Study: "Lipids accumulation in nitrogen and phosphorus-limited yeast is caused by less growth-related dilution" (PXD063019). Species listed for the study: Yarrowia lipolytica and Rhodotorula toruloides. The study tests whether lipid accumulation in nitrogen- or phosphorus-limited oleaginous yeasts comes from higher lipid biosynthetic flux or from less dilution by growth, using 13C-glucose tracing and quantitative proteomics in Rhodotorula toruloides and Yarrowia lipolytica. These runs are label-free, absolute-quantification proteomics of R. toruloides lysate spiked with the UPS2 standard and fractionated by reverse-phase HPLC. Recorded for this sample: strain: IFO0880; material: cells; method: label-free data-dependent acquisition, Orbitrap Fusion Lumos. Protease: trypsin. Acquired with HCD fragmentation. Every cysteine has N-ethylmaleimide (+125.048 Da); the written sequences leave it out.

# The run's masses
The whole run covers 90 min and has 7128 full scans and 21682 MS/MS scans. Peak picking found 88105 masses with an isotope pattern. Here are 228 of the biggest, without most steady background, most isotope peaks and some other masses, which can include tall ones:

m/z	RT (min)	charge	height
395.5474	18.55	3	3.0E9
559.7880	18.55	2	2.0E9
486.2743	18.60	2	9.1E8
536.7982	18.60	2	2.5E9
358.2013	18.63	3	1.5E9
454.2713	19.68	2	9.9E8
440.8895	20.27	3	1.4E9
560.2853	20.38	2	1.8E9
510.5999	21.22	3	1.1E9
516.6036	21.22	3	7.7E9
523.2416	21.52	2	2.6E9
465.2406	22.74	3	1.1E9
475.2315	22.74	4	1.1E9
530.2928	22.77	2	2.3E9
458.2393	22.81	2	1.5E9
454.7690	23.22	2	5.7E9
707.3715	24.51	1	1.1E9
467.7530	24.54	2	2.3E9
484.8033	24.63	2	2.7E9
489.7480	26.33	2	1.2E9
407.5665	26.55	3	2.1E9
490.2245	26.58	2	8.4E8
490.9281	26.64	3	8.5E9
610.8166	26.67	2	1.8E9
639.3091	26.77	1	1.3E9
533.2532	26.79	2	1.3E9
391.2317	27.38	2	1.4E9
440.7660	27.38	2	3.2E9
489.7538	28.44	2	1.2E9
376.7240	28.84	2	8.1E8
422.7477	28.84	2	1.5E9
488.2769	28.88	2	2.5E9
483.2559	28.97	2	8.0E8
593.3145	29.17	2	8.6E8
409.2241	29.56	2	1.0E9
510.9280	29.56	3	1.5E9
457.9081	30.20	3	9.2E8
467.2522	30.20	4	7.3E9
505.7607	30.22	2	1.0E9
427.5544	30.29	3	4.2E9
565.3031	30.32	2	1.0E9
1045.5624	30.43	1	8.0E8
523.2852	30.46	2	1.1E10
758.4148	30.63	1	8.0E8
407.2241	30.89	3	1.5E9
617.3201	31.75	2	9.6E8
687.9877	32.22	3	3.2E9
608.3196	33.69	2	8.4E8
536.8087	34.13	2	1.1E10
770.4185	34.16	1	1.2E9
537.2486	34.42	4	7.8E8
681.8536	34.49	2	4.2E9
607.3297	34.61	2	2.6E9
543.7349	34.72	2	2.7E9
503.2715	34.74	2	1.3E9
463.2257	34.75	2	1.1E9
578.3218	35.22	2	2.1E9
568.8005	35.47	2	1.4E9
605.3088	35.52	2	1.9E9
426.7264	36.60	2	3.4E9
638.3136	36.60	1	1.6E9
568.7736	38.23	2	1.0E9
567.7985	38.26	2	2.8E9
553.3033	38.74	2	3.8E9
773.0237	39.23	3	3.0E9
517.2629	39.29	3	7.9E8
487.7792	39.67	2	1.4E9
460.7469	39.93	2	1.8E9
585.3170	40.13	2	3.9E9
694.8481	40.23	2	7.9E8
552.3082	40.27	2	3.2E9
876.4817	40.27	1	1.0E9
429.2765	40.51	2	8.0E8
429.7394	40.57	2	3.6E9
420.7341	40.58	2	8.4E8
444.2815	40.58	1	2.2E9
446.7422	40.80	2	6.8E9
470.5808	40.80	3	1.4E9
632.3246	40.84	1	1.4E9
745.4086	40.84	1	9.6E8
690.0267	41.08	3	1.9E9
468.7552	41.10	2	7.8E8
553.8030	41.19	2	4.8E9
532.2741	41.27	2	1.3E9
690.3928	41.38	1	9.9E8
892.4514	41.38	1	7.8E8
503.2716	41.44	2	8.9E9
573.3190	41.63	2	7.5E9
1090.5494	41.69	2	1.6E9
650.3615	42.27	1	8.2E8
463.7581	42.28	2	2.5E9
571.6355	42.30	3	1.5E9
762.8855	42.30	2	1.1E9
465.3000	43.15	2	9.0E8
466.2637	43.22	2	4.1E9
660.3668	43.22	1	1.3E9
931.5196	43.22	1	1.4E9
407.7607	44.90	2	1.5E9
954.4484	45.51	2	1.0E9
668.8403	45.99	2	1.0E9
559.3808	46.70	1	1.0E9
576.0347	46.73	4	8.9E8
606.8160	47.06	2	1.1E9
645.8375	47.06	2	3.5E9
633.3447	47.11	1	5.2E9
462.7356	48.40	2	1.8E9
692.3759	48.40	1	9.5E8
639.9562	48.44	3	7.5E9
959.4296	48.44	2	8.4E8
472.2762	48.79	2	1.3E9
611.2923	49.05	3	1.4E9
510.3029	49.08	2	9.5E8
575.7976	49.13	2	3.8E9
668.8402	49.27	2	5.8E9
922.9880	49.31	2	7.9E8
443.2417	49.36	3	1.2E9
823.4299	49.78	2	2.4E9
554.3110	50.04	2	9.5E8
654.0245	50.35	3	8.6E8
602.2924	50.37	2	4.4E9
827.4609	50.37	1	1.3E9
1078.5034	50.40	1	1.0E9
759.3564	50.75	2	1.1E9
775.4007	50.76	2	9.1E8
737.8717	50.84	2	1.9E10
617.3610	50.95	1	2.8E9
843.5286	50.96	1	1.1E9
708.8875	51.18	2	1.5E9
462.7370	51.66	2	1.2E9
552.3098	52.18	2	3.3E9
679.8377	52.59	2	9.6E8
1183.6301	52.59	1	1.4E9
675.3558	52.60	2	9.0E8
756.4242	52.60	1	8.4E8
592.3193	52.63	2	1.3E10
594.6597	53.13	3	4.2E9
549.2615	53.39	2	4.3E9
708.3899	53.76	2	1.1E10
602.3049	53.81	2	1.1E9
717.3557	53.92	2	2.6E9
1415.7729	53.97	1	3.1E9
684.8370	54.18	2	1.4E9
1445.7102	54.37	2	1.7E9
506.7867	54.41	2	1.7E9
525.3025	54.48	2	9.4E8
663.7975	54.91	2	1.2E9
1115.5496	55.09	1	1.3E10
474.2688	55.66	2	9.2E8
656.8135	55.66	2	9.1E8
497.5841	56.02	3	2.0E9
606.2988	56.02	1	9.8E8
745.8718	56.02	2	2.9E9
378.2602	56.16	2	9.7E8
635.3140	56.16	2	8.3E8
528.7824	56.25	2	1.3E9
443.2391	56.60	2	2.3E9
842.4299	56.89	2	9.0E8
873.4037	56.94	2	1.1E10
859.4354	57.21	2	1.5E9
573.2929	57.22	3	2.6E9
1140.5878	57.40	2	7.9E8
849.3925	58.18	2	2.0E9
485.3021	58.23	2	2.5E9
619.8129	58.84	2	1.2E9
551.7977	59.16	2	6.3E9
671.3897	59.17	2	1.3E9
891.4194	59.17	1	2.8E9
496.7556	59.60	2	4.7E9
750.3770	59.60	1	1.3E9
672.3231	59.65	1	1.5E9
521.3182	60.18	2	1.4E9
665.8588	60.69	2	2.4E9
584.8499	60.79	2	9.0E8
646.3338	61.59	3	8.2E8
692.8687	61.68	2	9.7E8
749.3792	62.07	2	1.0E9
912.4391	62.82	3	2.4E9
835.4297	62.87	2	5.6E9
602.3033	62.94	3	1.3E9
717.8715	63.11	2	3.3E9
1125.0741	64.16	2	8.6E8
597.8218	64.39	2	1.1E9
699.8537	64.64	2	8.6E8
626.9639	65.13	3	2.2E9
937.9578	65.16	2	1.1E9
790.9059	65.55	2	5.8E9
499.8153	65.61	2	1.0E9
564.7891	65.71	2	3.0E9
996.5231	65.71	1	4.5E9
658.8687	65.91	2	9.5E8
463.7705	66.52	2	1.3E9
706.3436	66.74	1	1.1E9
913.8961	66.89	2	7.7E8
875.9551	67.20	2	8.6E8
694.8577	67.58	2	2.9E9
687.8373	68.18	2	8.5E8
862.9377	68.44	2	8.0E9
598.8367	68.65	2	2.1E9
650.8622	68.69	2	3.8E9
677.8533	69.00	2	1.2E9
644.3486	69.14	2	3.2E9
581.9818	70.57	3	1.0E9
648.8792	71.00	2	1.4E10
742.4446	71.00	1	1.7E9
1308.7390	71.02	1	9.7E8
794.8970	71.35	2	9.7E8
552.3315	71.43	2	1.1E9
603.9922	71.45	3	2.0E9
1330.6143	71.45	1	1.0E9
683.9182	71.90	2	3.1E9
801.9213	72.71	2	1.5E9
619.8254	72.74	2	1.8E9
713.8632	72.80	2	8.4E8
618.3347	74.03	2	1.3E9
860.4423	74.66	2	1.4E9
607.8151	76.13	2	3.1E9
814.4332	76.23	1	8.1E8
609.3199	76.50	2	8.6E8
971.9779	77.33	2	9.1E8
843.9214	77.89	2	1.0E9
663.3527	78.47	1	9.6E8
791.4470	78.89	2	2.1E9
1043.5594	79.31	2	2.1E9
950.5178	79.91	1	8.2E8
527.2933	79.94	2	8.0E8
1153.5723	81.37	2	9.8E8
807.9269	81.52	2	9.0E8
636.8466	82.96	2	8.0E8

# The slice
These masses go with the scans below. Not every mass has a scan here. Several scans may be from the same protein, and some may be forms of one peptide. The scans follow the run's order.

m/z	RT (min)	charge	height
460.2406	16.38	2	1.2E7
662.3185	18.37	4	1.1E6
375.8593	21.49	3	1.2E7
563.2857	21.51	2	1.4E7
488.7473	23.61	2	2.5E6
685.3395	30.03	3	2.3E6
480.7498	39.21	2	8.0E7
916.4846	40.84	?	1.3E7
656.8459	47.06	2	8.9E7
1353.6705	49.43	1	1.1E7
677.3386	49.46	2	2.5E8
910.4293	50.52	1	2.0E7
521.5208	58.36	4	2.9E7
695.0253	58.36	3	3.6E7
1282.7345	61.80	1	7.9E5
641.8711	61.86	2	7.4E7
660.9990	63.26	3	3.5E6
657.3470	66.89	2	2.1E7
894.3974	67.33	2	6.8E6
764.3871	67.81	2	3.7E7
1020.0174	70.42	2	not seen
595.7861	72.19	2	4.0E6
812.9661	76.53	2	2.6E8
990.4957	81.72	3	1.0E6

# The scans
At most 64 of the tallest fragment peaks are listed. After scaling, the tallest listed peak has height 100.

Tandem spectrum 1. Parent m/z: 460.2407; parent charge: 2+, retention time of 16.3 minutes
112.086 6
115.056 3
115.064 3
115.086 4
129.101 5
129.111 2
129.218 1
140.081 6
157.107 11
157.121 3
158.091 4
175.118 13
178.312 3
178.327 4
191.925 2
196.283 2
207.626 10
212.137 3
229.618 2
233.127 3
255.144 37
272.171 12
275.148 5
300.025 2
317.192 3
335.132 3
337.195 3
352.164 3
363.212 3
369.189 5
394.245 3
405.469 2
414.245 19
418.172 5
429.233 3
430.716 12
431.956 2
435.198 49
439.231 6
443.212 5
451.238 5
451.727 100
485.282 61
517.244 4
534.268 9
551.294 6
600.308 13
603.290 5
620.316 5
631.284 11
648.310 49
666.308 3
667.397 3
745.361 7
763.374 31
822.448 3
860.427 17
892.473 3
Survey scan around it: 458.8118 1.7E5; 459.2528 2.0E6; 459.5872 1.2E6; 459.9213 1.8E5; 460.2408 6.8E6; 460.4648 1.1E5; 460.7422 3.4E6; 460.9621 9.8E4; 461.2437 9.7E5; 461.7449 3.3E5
Fragment assignments:
112.09,Imm-R-NH3
129.11,a(1)
157.11,y(1)-H2O
158.09,y(1)-NH3
175.12,y(1)
255.14,y(2)-NH3
272.17,y(2)
369.19,y(3)-NH3
418.17,b(3)-NH3
435.20,b(3)
451.24,parent-H2O²⁺
451.73,parent-NH3²⁺
485.28,y(4)
517.24,b(4)-NH3
534.27,b(4)
600.31,y(5)
620.32,a(5)
631.28,b(5)-NH3
648.31,b(5)
745.36,b(6)
763.37,y(6)
Proposed peptide: RYDVNPR
Match confidence: near certain

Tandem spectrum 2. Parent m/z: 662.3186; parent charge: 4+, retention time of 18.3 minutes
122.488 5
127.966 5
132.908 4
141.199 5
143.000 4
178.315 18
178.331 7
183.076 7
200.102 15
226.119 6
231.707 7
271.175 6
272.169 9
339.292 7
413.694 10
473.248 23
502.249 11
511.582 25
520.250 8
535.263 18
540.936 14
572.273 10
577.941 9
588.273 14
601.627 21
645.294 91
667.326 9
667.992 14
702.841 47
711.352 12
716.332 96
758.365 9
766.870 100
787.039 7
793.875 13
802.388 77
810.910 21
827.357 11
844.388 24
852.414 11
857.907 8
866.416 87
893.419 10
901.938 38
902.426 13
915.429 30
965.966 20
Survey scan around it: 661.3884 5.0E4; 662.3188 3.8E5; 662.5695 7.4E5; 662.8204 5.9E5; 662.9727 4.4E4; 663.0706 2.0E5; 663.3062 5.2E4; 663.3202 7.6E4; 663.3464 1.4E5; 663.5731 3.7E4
Fragment assignments:
200.10,internal AQ
272.17,y(2)
413.69,y(8)-H2O²⁺
473.25,y(4)
511.58,b(13)³⁺
535.26,b(14)³⁺
588.27,y(5)
601.63,b(16)³⁺
645.29,y(6)
667.33,b(11)²⁺
667.99,b(18)³⁺
702.84,b(12)²⁺
716.33,y(7)
766.87,b(13)²⁺
793.88,b(14)-NH3²⁺
802.39,b(14)²⁺
827.36,y(8)-NH3
844.39,y(8)
857.91,b(15)-NH3²⁺
866.42,b(15)²⁺
893.42,b(16)-NH3²⁺
901.94,b(16)²⁺
915.43,y(9)
965.97,b(17)²⁺
Proposed peptide: VTQQHAQFHQQAQAQAQAGDNSPR
Match confidence: very likely

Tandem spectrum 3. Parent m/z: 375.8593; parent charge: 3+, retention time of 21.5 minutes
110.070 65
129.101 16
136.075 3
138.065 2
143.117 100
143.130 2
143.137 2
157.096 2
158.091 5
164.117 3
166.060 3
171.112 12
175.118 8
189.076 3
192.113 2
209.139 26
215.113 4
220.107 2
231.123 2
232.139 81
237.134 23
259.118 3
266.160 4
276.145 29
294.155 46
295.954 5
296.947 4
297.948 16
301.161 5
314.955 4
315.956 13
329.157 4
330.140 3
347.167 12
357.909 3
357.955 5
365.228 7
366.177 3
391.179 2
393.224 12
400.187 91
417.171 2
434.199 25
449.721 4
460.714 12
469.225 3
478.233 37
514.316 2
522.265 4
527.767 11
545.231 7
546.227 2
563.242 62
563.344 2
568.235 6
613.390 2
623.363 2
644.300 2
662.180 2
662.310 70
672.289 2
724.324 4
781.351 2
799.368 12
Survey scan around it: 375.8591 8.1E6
Fragment assignments:
110.07,Imm-H
129.10,internal VG-CO
143.12,a(2)
157.10,internal VG
158.09,y(1)-NH3
171.11,b(2)
175.12,y(1)
209.14,internal VH-CO
215.11,y(2)-NH3
232.14,y(2)
237.13,internal VH
294.16,internal GVH
329.16,y(3)-H2O
330.14,y(3)-NH3
347.17,y(3)
366.18,internal HVE
391.18,y(7)-H2O²⁺
393.22,internal VGVH
400.19,y(7)²⁺
417.17,y(4)-NH3
434.20,y(4)
449.72,y(8)²⁺
469.23,y(9)-H2O²⁺
478.23,y(9)²⁺
527.77,y(10)²⁺
545.23,y(5)-H2O
563.24,y(5)
644.30,y(6)-H2O
662.31,y(6)
781.35,y(7)-H2O
799.37,y(7)
Proposed peptide: AVGVHVESN(deam)GR
Match confidence: near certain

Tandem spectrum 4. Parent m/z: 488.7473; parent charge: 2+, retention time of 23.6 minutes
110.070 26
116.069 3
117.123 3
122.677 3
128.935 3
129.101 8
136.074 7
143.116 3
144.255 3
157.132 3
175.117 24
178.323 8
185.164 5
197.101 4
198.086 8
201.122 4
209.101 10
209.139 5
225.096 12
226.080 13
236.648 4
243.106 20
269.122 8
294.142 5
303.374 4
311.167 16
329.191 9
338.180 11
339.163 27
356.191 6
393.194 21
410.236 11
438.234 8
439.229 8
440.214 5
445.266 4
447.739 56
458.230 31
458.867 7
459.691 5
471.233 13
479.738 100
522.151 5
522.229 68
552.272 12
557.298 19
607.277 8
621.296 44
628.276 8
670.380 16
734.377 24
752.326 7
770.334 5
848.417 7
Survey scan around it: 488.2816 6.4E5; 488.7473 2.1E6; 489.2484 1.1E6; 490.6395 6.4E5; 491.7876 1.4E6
Fragment assignments:
175.12,y(1)
225.10,b(2)-H2O
226.08,b(2)-NH3
243.11,b(2)
329.19,y(3)-CH4SO
338.18,b(3)-H2O
339.16,b(3)-NH3
356.19,b(3)
438.23,b(4)-NH3
458.23,y(4)-CH4SO
479.74,parent-H2O²⁺
522.23,y(4)
557.30,y(5)-CH4SO
621.30,y(5)
670.38,y(6)-CH4SO
734.38,y(6)
848.42,y(7)
Proposed peptide: QNLVEAM(ox)R
Match confidence: near certain

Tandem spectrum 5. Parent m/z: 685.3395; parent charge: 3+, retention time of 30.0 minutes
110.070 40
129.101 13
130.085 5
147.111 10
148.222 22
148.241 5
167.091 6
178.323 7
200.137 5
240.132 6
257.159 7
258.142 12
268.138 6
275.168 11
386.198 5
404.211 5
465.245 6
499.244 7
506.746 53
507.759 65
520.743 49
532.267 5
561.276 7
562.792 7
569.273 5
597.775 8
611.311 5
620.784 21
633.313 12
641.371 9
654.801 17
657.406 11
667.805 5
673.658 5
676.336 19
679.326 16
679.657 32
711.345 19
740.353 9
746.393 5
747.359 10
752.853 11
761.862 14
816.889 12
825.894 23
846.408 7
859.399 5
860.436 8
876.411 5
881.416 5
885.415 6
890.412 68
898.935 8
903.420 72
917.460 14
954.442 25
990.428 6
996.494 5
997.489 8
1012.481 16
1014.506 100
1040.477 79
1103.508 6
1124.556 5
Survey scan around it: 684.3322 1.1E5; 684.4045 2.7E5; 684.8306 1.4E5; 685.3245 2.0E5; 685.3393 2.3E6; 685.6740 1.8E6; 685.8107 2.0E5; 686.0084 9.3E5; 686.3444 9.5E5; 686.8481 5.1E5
Fragment assignments:
110.07,Imm-H
129.10,y(1)-H2O
130.09,y(1)-NH3
147.11,y(1)
257.16,y(2)-H2O
258.14,y(2)-NH3
275.17,y(2)
386.20,y(3)-H2O
404.21,y(3)
499.24,y(9)-NH3²⁺
507.76,y(9)²⁺
520.74,b(10)²⁺
532.27,y(4)
561.28,b(5)
569.27,b(11)²⁺
597.78,b(12)²⁺
611.31,internal PGNLTQ
633.31,y(5)
654.80,b(13)²⁺
679.33,parent-H2O³⁺
679.66,parent-NH3³⁺
711.35,b(14)²⁺
746.39,y(6)
747.36,y(14)²⁺
752.85,b(15)-H2O²⁺
761.86,b(15)²⁺
816.89,b(16)-H2O²⁺
825.89,b(16)²⁺
846.41,b(8)
860.44,y(7)
881.42,b(17)-H2O²⁺
885.42,b(9)-H2O
890.41,b(17)²⁺
903.42,b(9)
917.46,y(8)
954.44,b(18)²⁺
996.49,y(9)-H2O
997.49,y(9)-NH3
1012.48,a(10)
1014.51,y(9)
1040.48,b(10)
Proposed peptide: (ac)-AAGRYPTSGHPGNLTQEQK
Match confidence: near certain

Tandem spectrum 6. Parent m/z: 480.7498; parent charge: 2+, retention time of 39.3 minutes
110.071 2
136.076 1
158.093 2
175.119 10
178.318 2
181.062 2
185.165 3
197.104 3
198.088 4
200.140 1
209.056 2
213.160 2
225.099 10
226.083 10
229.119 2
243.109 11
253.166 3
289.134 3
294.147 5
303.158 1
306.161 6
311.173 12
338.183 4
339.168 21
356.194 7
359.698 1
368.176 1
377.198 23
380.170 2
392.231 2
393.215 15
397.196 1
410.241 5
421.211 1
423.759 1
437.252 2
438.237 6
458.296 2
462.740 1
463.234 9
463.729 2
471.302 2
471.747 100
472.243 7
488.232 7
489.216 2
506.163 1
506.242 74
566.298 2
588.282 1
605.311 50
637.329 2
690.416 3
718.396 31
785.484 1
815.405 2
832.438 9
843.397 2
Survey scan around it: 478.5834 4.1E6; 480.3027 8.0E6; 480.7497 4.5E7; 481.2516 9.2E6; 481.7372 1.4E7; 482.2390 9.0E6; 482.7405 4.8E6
Against scan 4, the neutral mass is about 16.00 Da lighter. Shared peaks include scan 4's b(2), b(3) and y(1). Moved by the same mass: scan 4's y(4) to 506.24, y(5) to 605.31, y(6) to 718.40, y(7) to 832.44.
Fragment assignments:
158.09,y(1)-NH3
175.12,y(1)
185.17,internal LV-CO
213.16,internal LV
225.10,b(2)-H2O
226.08,b(2)-NH3
229.12,internal VE
243.11,b(2)
289.13,y(2)-NH3
303.16,y(5)²⁺
306.16,y(2)
338.18,b(3)-H2O
339.17,b(3)-NH3
356.19,b(3)
359.70,y(6)²⁺
377.20,y(3)
437.25,b(4)-H2O
438.24,b(4)-NH3
471.75,parent-H2O²⁺
472.24,parent-NH3²⁺
488.23,y(4)-H2O
489.22,y(4)-NH3
506.24,y(4)
566.30,b(5)-H2O
588.28,y(5)-NH3
605.31,y(5)
637.33,b(6)-H2O
718.40,y(6)
815.41,y(7)-NH3
832.44,y(7)
Proposed peptide: QNLVEAMR
Match confidence: near certain

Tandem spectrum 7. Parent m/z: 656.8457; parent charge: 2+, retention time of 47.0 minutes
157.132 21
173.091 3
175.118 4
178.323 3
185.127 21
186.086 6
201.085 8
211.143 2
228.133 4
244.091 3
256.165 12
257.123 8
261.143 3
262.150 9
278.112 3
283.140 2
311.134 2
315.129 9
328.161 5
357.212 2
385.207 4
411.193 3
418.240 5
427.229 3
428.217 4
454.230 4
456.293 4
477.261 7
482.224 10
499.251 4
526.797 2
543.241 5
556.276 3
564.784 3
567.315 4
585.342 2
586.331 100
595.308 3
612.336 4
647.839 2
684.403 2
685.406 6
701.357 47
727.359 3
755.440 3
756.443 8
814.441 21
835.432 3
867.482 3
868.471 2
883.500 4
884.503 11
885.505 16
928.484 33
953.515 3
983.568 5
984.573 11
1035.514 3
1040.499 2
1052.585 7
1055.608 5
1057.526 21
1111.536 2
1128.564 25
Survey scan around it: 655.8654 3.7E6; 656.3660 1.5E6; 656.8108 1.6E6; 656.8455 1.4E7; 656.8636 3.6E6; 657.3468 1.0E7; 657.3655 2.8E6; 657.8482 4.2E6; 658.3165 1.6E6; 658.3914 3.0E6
Fragment assignments:
157.13,a(2)
173.09,internal AE-CO
175.12,y(1)
185.13,b(2)
201.09,internal AE
228.13,internal NL
244.09,internal EN
256.17,b(3)
262.15,y(2)
315.13,internal AEN
357.21,a(4)
385.21,b(4)
418.24,y(4)
482.22,b(5)-NH3
499.25,b(5)
556.28,y(11)-NH3²⁺
564.78,y(11)²⁺
586.33,y(6)
595.31,b(6)-NH3
612.34,b(6)
647.84,parent-H2O²⁺
701.36,y(7)
727.36,b(7)
814.44,y(8)
928.48,y(9)
1040.50,y(10)-NH3
1057.53,y(10)
1111.54,y(11)-NH3
1128.56,y(11)
Proposed peptide: ALAENLDPAGVSR
Match confidence: near certain

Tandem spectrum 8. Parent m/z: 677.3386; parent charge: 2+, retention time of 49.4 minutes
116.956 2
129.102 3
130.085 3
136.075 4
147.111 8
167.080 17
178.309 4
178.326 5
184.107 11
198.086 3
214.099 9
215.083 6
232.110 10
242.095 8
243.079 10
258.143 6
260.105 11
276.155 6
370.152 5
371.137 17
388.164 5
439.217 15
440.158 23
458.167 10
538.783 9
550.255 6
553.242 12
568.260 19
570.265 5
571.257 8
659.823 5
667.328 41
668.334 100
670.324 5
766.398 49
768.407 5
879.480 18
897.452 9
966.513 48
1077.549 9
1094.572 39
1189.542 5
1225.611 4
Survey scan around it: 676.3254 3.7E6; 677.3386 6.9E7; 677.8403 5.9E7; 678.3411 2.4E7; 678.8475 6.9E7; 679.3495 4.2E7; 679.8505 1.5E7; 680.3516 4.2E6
Fragment assignments:
129.10,y(1)-H2O
130.09,y(1)-NH3
136.08,Imm-Y
147.11,y(1)
232.11,a(2)
242.10,b(2)-H2O
243.08,b(2)-NH3
258.14,y(2)-H2O
260.11,b(2)
276.16,y(2)
370.15,b(3)-H2O
371.14,b(3)-NH3
388.16,b(3)
439.22,y(3)
458.17,b(4)-NH3
538.78,y(9)-H2O²⁺
550.26,y(4)-H2O
568.26,y(4)
570.27,b(5)-H2O
571.26,b(5)-NH3
667.33,y(5)
668.33,parent-H2O²⁺
670.32,b(6)-NH3
766.40,y(6)
768.41,b(7)-H2O
879.48,y(7)
897.45,b(8)-H2O
966.51,y(8)
1077.55,y(9)-NH3
1094.57,y(9)
1225.61,y(10)
Proposed peptide: QMQSLVVEYEK
Match confidence: near certain

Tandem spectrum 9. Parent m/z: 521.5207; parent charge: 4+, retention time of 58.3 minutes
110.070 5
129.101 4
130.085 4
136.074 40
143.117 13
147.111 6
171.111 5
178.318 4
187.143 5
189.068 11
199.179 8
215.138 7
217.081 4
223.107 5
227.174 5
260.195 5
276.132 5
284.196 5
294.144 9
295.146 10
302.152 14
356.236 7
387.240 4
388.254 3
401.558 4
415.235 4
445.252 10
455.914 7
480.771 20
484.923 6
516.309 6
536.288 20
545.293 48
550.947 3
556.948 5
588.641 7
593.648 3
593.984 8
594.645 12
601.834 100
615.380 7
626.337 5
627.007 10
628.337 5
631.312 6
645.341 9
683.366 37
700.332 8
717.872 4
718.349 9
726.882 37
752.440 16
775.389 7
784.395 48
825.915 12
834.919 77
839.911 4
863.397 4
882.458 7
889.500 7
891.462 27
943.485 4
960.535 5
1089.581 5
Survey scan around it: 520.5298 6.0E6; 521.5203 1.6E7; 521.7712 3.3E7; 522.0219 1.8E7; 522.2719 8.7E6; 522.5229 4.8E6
Fragment assignments:
110.07,Imm-H
129.10,y(1)-H2O
130.09,y(1)-NH3
136.07,Imm-Y
143.12,internal GL-CO
147.11,y(1)
171.11,internal GL
187.14,internal LT-CO
189.07,b(2)
199.18,internal LL-CO
215.14,internal LT
217.08,internal TD
227.17,internal LL
260.20,y(2)
284.20,internal GLL
302.15,b(3)
387.24,a(4)
388.25,y(3)
401.56,y(10)³⁺
415.24,b(4)
445.25,y(7)²⁺
455.91,y(11)³⁺
480.77,y(8)²⁺
484.92,y(12)³⁺
516.31,y(4)
536.29,y(9)-H2O²⁺
545.29,y(9)²⁺
556.95,y(14)³⁺
594.65,y(15)³⁺
601.83,y(10)²⁺
615.38,y(5)
631.31,b(6)
683.37,y(11)²⁺
700.33,b(7)-H2O
717.87,y(12)-H2O²⁺
718.35,b(7)
726.88,y(12)²⁺
752.44,y(6)
825.92,y(14)-H2O²⁺
834.92,y(14)²⁺
863.40,b(8)-H2O
882.46,y(15)-H2O²⁺
889.50,y(7)
891.46,y(15)²⁺
960.54,y(8)
1089.58,y(9)
Proposed peptide: MGLLTDSYLEAHHVQQLK
Match confidence: near certain

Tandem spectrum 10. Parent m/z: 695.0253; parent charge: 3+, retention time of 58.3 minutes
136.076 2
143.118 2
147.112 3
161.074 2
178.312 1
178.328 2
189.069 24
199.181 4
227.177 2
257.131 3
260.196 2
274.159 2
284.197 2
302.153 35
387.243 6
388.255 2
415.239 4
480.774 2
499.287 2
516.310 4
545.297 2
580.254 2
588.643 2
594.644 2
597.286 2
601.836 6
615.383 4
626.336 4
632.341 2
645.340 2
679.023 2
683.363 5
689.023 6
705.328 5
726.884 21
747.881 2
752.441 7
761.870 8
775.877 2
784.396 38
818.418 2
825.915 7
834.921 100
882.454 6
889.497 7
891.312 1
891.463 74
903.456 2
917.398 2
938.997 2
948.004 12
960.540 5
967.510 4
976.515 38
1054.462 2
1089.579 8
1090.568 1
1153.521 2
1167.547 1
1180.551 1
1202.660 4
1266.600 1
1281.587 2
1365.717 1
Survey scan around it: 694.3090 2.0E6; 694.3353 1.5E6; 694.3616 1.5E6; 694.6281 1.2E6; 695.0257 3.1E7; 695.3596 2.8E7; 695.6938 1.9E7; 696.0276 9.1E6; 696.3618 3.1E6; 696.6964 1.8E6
The same neutral mass as scan 9, in a different charge state and at about the same time. The peaks in common include scan 9's y(9), y(9)²⁺, y(10)²⁺, y(11)²⁺, y(12)²⁺, y(14)²⁺, y(15)²⁺ and y(15)³⁺.
Fragment assignments:
136.08,Imm-Y
147.11,y(1)
161.07,a(2)
189.07,b(2)
199.18,internal LL-CO
227.18,internal LL
260.20,y(2)
274.16,a(3)
284.20,internal GLL
302.15,b(3)
387.24,a(4)
388.26,y(3)
415.24,b(4)
480.77,y(8)²⁺
499.29,y(4)-NH3
516.31,y(4)
545.30,y(9)²⁺
594.64,y(15)³⁺
601.84,y(10)²⁺
615.38,y(5)
632.34,y(16)³⁺
683.36,y(11)²⁺
689.02,parent-H2O³⁺
726.88,y(12)²⁺
752.44,y(6)
775.88,y(13)-NH3²⁺
825.92,y(14)-H2O²⁺
834.92,y(14)²⁺
882.45,y(15)-H2O²⁺
889.50,y(7)
891.46,y(15)²⁺
939.00,y(16)-H2O²⁺
948.00,y(16)²⁺
960.54,y(8)
967.51,y(17)-H2O²⁺
976.52,y(17)²⁺
1089.58,y(9)
1202.66,y(10)
1365.72,y(11)
Proposed peptide: MGLLTDSYLEAHHVQQLK
Match confidence: near certain

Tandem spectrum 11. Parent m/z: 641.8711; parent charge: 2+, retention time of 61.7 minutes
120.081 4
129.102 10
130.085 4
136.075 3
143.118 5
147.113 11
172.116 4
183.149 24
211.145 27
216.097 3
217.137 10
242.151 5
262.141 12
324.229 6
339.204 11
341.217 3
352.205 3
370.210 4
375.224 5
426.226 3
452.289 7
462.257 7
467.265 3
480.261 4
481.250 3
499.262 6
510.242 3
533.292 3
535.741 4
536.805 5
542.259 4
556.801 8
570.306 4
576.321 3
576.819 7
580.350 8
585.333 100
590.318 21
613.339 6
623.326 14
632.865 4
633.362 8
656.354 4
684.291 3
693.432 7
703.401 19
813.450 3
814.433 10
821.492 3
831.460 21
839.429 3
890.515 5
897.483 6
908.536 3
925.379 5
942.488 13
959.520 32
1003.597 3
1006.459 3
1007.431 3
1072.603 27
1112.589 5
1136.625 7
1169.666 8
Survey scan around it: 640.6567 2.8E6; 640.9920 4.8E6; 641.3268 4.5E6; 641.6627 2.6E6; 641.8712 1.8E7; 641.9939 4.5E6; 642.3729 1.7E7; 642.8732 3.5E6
Fragment assignments:
129.10,y(1)-H2O
130.09,y(1)-NH3
147.11,y(1)
183.15,a(2)
211.15,b(2)
216.10,internal GAS
242.15,internal IQ
262.14,y(2)
324.23,b(3)
339.20,internal PIQ
352.21,y(7)²⁺
370.21,internal IQQ
375.22,y(3)
452.29,b(4)
462.26,y(4)
467.27,internal PIQQ
480.26,y(9)²⁺
533.29,y(5)
536.81,y(10)²⁺
576.32,y(11)-H2O²⁺
576.82,y(11)-NH3²⁺
580.35,b(5)
585.33,y(11)²⁺
590.32,y(6)
632.87,parent-H2O²⁺
633.36,parent-NH3²⁺
693.43,b(6)
703.40,y(7)
813.45,y(8)-H2O
814.43,y(8)-NH3
821.49,b(8)
831.46,y(8)
890.52,b(9)-H2O
942.49,y(9)-NH3
959.52,y(9)
1003.60,b(10)-H2O
1072.60,y(10)
1136.63,b(11)
1169.67,y(11)
Proposed peptide: LPIQQLGASLDK
Match confidence: near certain

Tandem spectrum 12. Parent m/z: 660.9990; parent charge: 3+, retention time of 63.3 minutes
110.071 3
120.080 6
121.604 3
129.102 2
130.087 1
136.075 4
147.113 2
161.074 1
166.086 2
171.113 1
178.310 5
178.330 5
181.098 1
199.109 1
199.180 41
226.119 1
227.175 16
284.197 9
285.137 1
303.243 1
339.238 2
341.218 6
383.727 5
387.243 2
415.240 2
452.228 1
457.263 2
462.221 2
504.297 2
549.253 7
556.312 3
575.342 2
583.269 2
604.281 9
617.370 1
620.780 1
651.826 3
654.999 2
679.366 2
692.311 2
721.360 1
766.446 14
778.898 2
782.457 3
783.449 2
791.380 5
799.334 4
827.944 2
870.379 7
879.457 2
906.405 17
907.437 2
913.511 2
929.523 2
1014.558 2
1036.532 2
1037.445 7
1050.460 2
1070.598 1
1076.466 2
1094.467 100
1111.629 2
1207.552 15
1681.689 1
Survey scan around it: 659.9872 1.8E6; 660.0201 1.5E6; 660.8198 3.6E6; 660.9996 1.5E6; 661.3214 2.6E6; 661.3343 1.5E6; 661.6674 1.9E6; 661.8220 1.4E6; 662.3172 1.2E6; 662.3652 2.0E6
Fragment assignments:
110.07,Imm-H
120.08,Imm-F
129.10,y(1)-H2O
130.09,y(1)-NH3
147.11,y(1)
171.11,y(3)²⁺
341.22,y(3)
383.73,y(7)²⁺
452.23,b(4)
457.26,y(8)²⁺
556.31,y(5)
583.27,b(5)
655.00,parent-H2O³⁺
766.45,y(7)
799.33,b(7)
870.38,b(8)
913.51,y(8)
1014.56,y(9)
1050.46,b(10)-H2O
1111.63,y(10)
Proposed peptide: SHNLMTDAPTFPLSQPPK
Match confidence: near certain

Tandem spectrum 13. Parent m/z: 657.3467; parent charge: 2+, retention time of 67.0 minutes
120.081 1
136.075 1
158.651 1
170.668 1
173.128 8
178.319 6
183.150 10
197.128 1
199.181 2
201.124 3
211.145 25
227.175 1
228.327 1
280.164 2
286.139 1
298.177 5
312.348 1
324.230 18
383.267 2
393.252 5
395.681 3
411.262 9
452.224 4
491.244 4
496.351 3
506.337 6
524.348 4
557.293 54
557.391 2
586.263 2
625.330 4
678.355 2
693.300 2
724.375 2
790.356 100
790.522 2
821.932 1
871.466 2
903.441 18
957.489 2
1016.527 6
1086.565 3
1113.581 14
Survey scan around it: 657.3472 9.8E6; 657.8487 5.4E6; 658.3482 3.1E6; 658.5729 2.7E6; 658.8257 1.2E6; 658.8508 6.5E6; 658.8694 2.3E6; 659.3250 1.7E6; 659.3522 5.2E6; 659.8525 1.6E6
Fragment assignments:
173.13,a(2)
183.15,internal LP-CO
199.18,internal LL-CO
201.12,b(2)
211.15,internal LP
227.18,internal LL
280.16,b(3)-H2O
298.18,b(3)
324.23,internal LPL
383.27,a(4)
393.25,b(4)-H2O
395.68,y(7)²⁺
411.26,b(4)
452.22,y(8)²⁺
491.24,y(4)
496.35,a(5)
506.34,b(5)-H2O
524.35,b(5)
557.29,y(10)²⁺
693.30,y(6)
790.36,y(7)
903.44,y(8)
1016.53,y(9)
1113.58,y(10)
Proposed peptide: SLPLLPSDAMNR
Match confidence: near certain

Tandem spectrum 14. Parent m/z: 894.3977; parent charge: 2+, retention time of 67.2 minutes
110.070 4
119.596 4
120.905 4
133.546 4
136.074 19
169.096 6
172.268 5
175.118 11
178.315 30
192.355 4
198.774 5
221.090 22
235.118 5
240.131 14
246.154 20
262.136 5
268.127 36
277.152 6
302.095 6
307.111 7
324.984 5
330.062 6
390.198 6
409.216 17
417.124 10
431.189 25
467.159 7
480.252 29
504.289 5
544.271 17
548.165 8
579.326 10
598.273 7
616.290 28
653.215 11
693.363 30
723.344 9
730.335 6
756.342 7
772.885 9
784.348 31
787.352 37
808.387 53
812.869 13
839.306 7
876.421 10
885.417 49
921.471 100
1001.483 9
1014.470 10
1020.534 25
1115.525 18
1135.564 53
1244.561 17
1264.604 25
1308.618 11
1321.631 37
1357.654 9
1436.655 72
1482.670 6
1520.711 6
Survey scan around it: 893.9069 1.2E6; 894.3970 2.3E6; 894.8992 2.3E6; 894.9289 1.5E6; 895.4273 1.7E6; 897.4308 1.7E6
Fragment assignments:
136.07,Imm-Y
175.12,y(1)
221.09,b(2)
246.15,y(2)
302.10,internal N(deam)GE
409.22,y(3)
417.12,internal N(deam)GED
467.16,b(4)
480.25,y(4)
579.33,y(5)
653.22,b(6)
693.36,y(6)
784.35,y(14)²⁺
808.39,y(7)
812.87,y(15)²⁺
921.47,y(8)
1020.53,y(9)
1135.56,y(10)
1264.60,y(11)
1321.63,y(12)
1436.66,y(13)
Proposed peptide: YGMN(deam)GEDVLDNVAYAR
Match confidence: near certain

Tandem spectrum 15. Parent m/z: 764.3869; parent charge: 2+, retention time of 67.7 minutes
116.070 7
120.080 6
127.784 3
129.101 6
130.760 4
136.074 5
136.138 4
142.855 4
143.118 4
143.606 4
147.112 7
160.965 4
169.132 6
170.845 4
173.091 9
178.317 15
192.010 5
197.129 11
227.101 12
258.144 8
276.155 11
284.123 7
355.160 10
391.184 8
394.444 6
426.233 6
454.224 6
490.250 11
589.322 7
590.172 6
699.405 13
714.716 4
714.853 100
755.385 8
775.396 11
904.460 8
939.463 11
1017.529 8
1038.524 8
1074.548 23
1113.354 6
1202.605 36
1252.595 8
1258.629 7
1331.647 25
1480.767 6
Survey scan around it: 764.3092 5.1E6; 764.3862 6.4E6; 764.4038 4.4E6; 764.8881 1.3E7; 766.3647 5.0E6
Fragment assignments:
129.10,y(1)-H2O
147.11,y(1)
169.13,a(2)
197.13,b(2)
227.10,internal PE
258.14,y(2)-H2O
276.16,y(2)
284.12,internal PEG
355.16,internal PEGA
391.18,y(3)
426.23,a(5)
454.22,b(5)
490.25,y(4)
589.32,y(5)
714.85,y(13)²⁺
755.39,parent-H2O²⁺
775.40,y(6)
939.46,b(9)
1017.53,y(8)
1038.52,b(10)
1074.55,y(9)
1202.61,y(11)
1331.65,y(12)
Proposed peptide: VPEGAGLEWVVDEK
Match confidence: near certain

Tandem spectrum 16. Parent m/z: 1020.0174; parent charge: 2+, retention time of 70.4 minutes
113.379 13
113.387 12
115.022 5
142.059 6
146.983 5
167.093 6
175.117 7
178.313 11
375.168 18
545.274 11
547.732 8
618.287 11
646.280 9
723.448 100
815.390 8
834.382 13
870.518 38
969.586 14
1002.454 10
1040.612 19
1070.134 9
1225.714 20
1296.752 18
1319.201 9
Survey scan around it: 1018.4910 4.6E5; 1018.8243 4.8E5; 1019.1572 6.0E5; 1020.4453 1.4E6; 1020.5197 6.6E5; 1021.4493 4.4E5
Fragment assignments:
175.12,y(1)
723.45,y(6)
870.52,y(7)
969.59,y(8)
1040.61,y(9)
1225.71,y(11)
1296.75,y(12)
Proposed peptide: NQQNEEAGQAVFPPQLLR
Match confidence: very likely

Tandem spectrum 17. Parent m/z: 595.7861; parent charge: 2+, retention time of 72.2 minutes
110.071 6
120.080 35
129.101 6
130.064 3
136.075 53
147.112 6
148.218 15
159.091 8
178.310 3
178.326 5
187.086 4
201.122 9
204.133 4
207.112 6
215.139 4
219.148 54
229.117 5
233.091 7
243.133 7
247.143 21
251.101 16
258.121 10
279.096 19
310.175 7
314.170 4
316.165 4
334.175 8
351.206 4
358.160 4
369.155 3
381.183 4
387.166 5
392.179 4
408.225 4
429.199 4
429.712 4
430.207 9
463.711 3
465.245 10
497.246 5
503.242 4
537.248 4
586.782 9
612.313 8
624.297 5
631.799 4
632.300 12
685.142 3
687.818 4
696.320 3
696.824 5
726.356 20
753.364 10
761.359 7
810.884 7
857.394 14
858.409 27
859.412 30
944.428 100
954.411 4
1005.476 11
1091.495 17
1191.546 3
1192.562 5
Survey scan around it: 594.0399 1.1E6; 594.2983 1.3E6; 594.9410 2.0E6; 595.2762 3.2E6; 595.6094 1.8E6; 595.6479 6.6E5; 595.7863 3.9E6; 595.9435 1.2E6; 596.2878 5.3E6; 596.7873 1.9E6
Fragment assignments:
120.08,Imm-F
129.10,y(1)-H2O
147.11,y(1)
204.13,y(2)
219.15,a(2)
247.14,b(2)
316.17,b(3)-H2O
334.18,b(3)
351.21,y(3)
408.23,y(4)
429.20,y(8)²⁺
463.71,y(9)-H2O²⁺
465.25,y(5)
537.25,y(10)-H2O²⁺
586.78,parent-H2O²⁺
612.31,y(6)
726.36,y(7)
857.39,y(8)
944.43,y(9)
1091.50,y(10)
Proposed peptide: VFSMNFGGFGK
Match confidence: near certain
Apparently also in the isolation window: YDLEAWFPHQGEYK/3 at m/z 594.94, with b(2) 279.10, y(2) 310.18, b(3) 392.18, y(5) 624.30, y(6) 761.36, y(7) 858.41, y(8) 1005.48

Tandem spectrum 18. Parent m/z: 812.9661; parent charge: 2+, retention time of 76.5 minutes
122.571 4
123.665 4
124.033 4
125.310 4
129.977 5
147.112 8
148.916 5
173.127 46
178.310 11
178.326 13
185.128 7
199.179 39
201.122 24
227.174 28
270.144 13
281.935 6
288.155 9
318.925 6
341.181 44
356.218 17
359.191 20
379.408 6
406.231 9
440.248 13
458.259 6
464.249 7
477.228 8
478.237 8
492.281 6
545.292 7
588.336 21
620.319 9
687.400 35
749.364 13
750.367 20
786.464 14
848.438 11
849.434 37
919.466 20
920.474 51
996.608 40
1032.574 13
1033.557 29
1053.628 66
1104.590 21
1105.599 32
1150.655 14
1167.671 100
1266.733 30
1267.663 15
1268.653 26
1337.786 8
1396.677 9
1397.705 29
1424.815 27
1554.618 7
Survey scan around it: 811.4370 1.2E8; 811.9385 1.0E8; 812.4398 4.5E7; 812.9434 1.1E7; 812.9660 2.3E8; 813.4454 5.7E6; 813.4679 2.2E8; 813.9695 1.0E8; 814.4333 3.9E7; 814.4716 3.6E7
Fragment assignments:
147.11,y(1)
173.13,a(2)
201.12,b(2)
270.14,b(3)-H2O
288.16,b(3)
341.18,b(4)-H2O
359.19,b(4)
440.25,b(5)-H2O
458.26,b(5)
588.34,y(5)
687.40,y(6)
786.46,y(7)
996.61,y(9)
1053.63,y(10)
1150.66,y(11)-NH3
1167.67,y(11)
1266.73,y(12)
1337.79,y(13)
1424.82,y(14)
Proposed peptide: TVSAVNGPLVVLDNVK
Match confidence: near certain
Apparently also in the isolation window: LLEYALAVEDVTSAK/2 at m/z 811.44, with b(2) 227.17, b(3) 356.22, y(4) 406.23, y(6) 620.32, y(7) 749.36, y(8) 848.44, y(9) 919.47

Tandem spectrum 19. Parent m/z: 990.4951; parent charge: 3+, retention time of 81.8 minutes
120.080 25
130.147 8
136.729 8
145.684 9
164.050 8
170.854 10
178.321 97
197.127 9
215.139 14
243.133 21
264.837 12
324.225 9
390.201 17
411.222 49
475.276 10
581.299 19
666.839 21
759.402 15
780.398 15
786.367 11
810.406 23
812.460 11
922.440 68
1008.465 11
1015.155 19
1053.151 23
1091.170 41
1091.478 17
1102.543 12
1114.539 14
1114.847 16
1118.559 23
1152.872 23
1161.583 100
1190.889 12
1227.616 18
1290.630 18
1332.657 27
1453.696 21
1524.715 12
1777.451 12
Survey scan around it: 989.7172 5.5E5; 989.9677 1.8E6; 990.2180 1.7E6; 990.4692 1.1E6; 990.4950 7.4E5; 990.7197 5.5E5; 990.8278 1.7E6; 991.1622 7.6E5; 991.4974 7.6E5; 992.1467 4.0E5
Fragment assignments:
120.08,Imm-F
197.13,b(2)-CH4SO
411.22,internal PVVD
581.30,y(11)²⁺
666.84,b(12)²⁺
810.41,y(15)-H2O²⁺
922.44,b(8)
1118.56,b(10)
1161.58,y(11)
1290.63,y(12)
1332.66,b(12)
1453.70,y(13)
1524.72,y(14)
Proposed peptide: M(ox)LDHPNVVPVVDIAYEPADAQNFTLGK
Match confidence: very likely

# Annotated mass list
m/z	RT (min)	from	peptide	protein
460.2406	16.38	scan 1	RYDVNPR	Vacuolar proton pump subunit B (A0A061BL90)
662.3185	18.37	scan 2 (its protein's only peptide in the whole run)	VTQQHAQFHQQAQAQAQAGDNSPR	BY PROTMAP: gi|472585778|gb|EMS23329.1| zinc finger, C2H3-type domain containing protein [Rhodosporidium toruloides NP11] gi|647400534|emb|CDR46093.1| RHTO0S12e00254g1_1 [Rhodosporidium toruloides] (A0A0K3CUD5) (rests on one peptide)
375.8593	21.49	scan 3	AVGVHVESN(deam)GR	Acyltransferase ChoActase/COT/CPT (A0A0K3CIB6)
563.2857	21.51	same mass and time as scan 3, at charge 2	AVGVHVESN(deam)GR	Acyltransferase ChoActase/COT/CPT (A0A0K3CIB6)
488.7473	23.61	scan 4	QNLVEAM(ox)R	Acyltransferase ChoActase/COT/CPT (A0A0K3CIB6)
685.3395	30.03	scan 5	(ac)-AAGRYPTSGHPGNLTQEQK	BY PROTMAP: gi|472581343|gb|EMS19082.1| Sec14-like protein [Rhodosporidium toruloides NP11] gi|647395472|emb|CDR36909.1| RHTO0S02e08416g1_1 [Rhodosporidium toruloides] (A0A0K3CHT4)
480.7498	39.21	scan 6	QNLVEAMR	Acyltransferase ChoActase/COT/CPT (A0A0K3CIB6)
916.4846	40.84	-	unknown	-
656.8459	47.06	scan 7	ALAENLDPAGVSR	Acyltransferase ChoActase/COT/CPT (A0A0K3CIB6)
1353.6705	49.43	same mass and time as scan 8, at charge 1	QMQSLVVEYEK	BY PROTMAP: gi|472581343|gb|EMS19082.1| Sec14-like protein [Rhodosporidium toruloides NP11] gi|647395472|emb|CDR36909.1| RHTO0S02e08416g1_1 [Rhodosporidium toruloides] (A0A0K3CHT4)
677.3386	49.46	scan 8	QMQSLVVEYEK	BY PROTMAP: gi|472581343|gb|EMS19082.1| Sec14-like protein [Rhodosporidium toruloides NP11] gi|647395472|emb|CDR36909.1| RHTO0S02e08416g1_1 [Rhodosporidium toruloides] (A0A0K3CHT4)
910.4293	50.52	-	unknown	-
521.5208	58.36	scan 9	MGLLTDSYLEAHHVQQLK	DNA replication licensing factor MCM7 (A0A0K3CGA6)
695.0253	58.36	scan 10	MGLLTDSYLEAHHVQQLK	DNA replication licensing factor MCM7 (A0A0K3CGA6)
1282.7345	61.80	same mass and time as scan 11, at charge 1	LPIQQLGASLDK	Acyltransferase ChoActase/COT/CPT (A0A0K3CIB6)
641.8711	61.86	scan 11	LPIQQLGASLDK	Acyltransferase ChoActase/COT/CPT (A0A0K3CIB6)
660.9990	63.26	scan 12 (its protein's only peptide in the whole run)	SHNLMTDAPTFPLSQPPK	MoaB/Mog domain-containing protein (A0A0K3CFY6) (rests on one peptide)
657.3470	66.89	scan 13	SLPLLPSDAMNR	Proteophosphoglycan ppg4 (A0A0K3C804)
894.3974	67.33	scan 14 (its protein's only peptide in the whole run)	YGMN(deam)GEDVLDNVAYAR	DNA repair protein RAD51 homolog (A0A061AUW7) (rests on one peptide)
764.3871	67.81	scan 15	VPEGAGLEWVVDEK	Acyltransferase ChoActase/COT/CPT (A0A0K3CIB6)
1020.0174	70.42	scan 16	NQQNEEAGQAVFPPQLLR	DNA replication licensing factor MCM7 (A0A0K3CGA6)
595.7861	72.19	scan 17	VFSMNFGGFGK	Proteophosphoglycan ppg4 (A0A0K3C804)
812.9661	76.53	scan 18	TVSAVNGPLVVLDNVK	Vacuolar proton pump subunit B (A0A061BL90)
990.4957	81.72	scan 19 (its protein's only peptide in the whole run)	M(ox)LDHPNVVPVVDIAYEPADAQNFTLGK	[RNA-polymerase]-subunit kinase (A0A0K3C5P9) (rests on one peptide)

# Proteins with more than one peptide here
- Scans 1 and 18: 2 peptides of Vacuolar proton pump subunit B (RHTO0S_20e00298g, A0A061BL90). These scans cover residues 24-30 and 35-50 of its 517 residues.
- Scans 3, 4, 6, 7, 11 and 15: 5 peptides of Acyltransferase ChoActase/COT/CPT (FGENESH: predicted gene_8.83, A0A0K3CIB6). These scans cover residues 70-81, 395-405, 427-439, 445-458 and 675-682 of its 704 residues.
- Scans 5 and 8: 2 peptides of BY PROTMAP: gi|472581343|gb|EMS19082.1| Sec14-like protein [Rhodosporidium toruloides NP11] gi|647395472|emb|CDR36909.1| RHTO0S02e08416g1_1 [Rhodosporidium toruloides] (FGENESH: predicted gene_8.224, A0A0K3CHT4). These scans cover residues 2-20 and 131-141 of its 318 residues.
- Scans 9, 10 and 16: 2 peptides of DNA replication licensing factor MCM7 (FGENESH: predicted gene_7.214, A0A0K3CGA6). These scans cover residues 145-162 and 320-337 of its 773 residues.
- Scans 13 and 17: 2 peptides of Proteophosphoglycan ppg4 (FGENESH: predicted gene_3.141, A0A0K3C804). These scans cover residues 1104-1115 and 1195-1205 of its 1248 residues.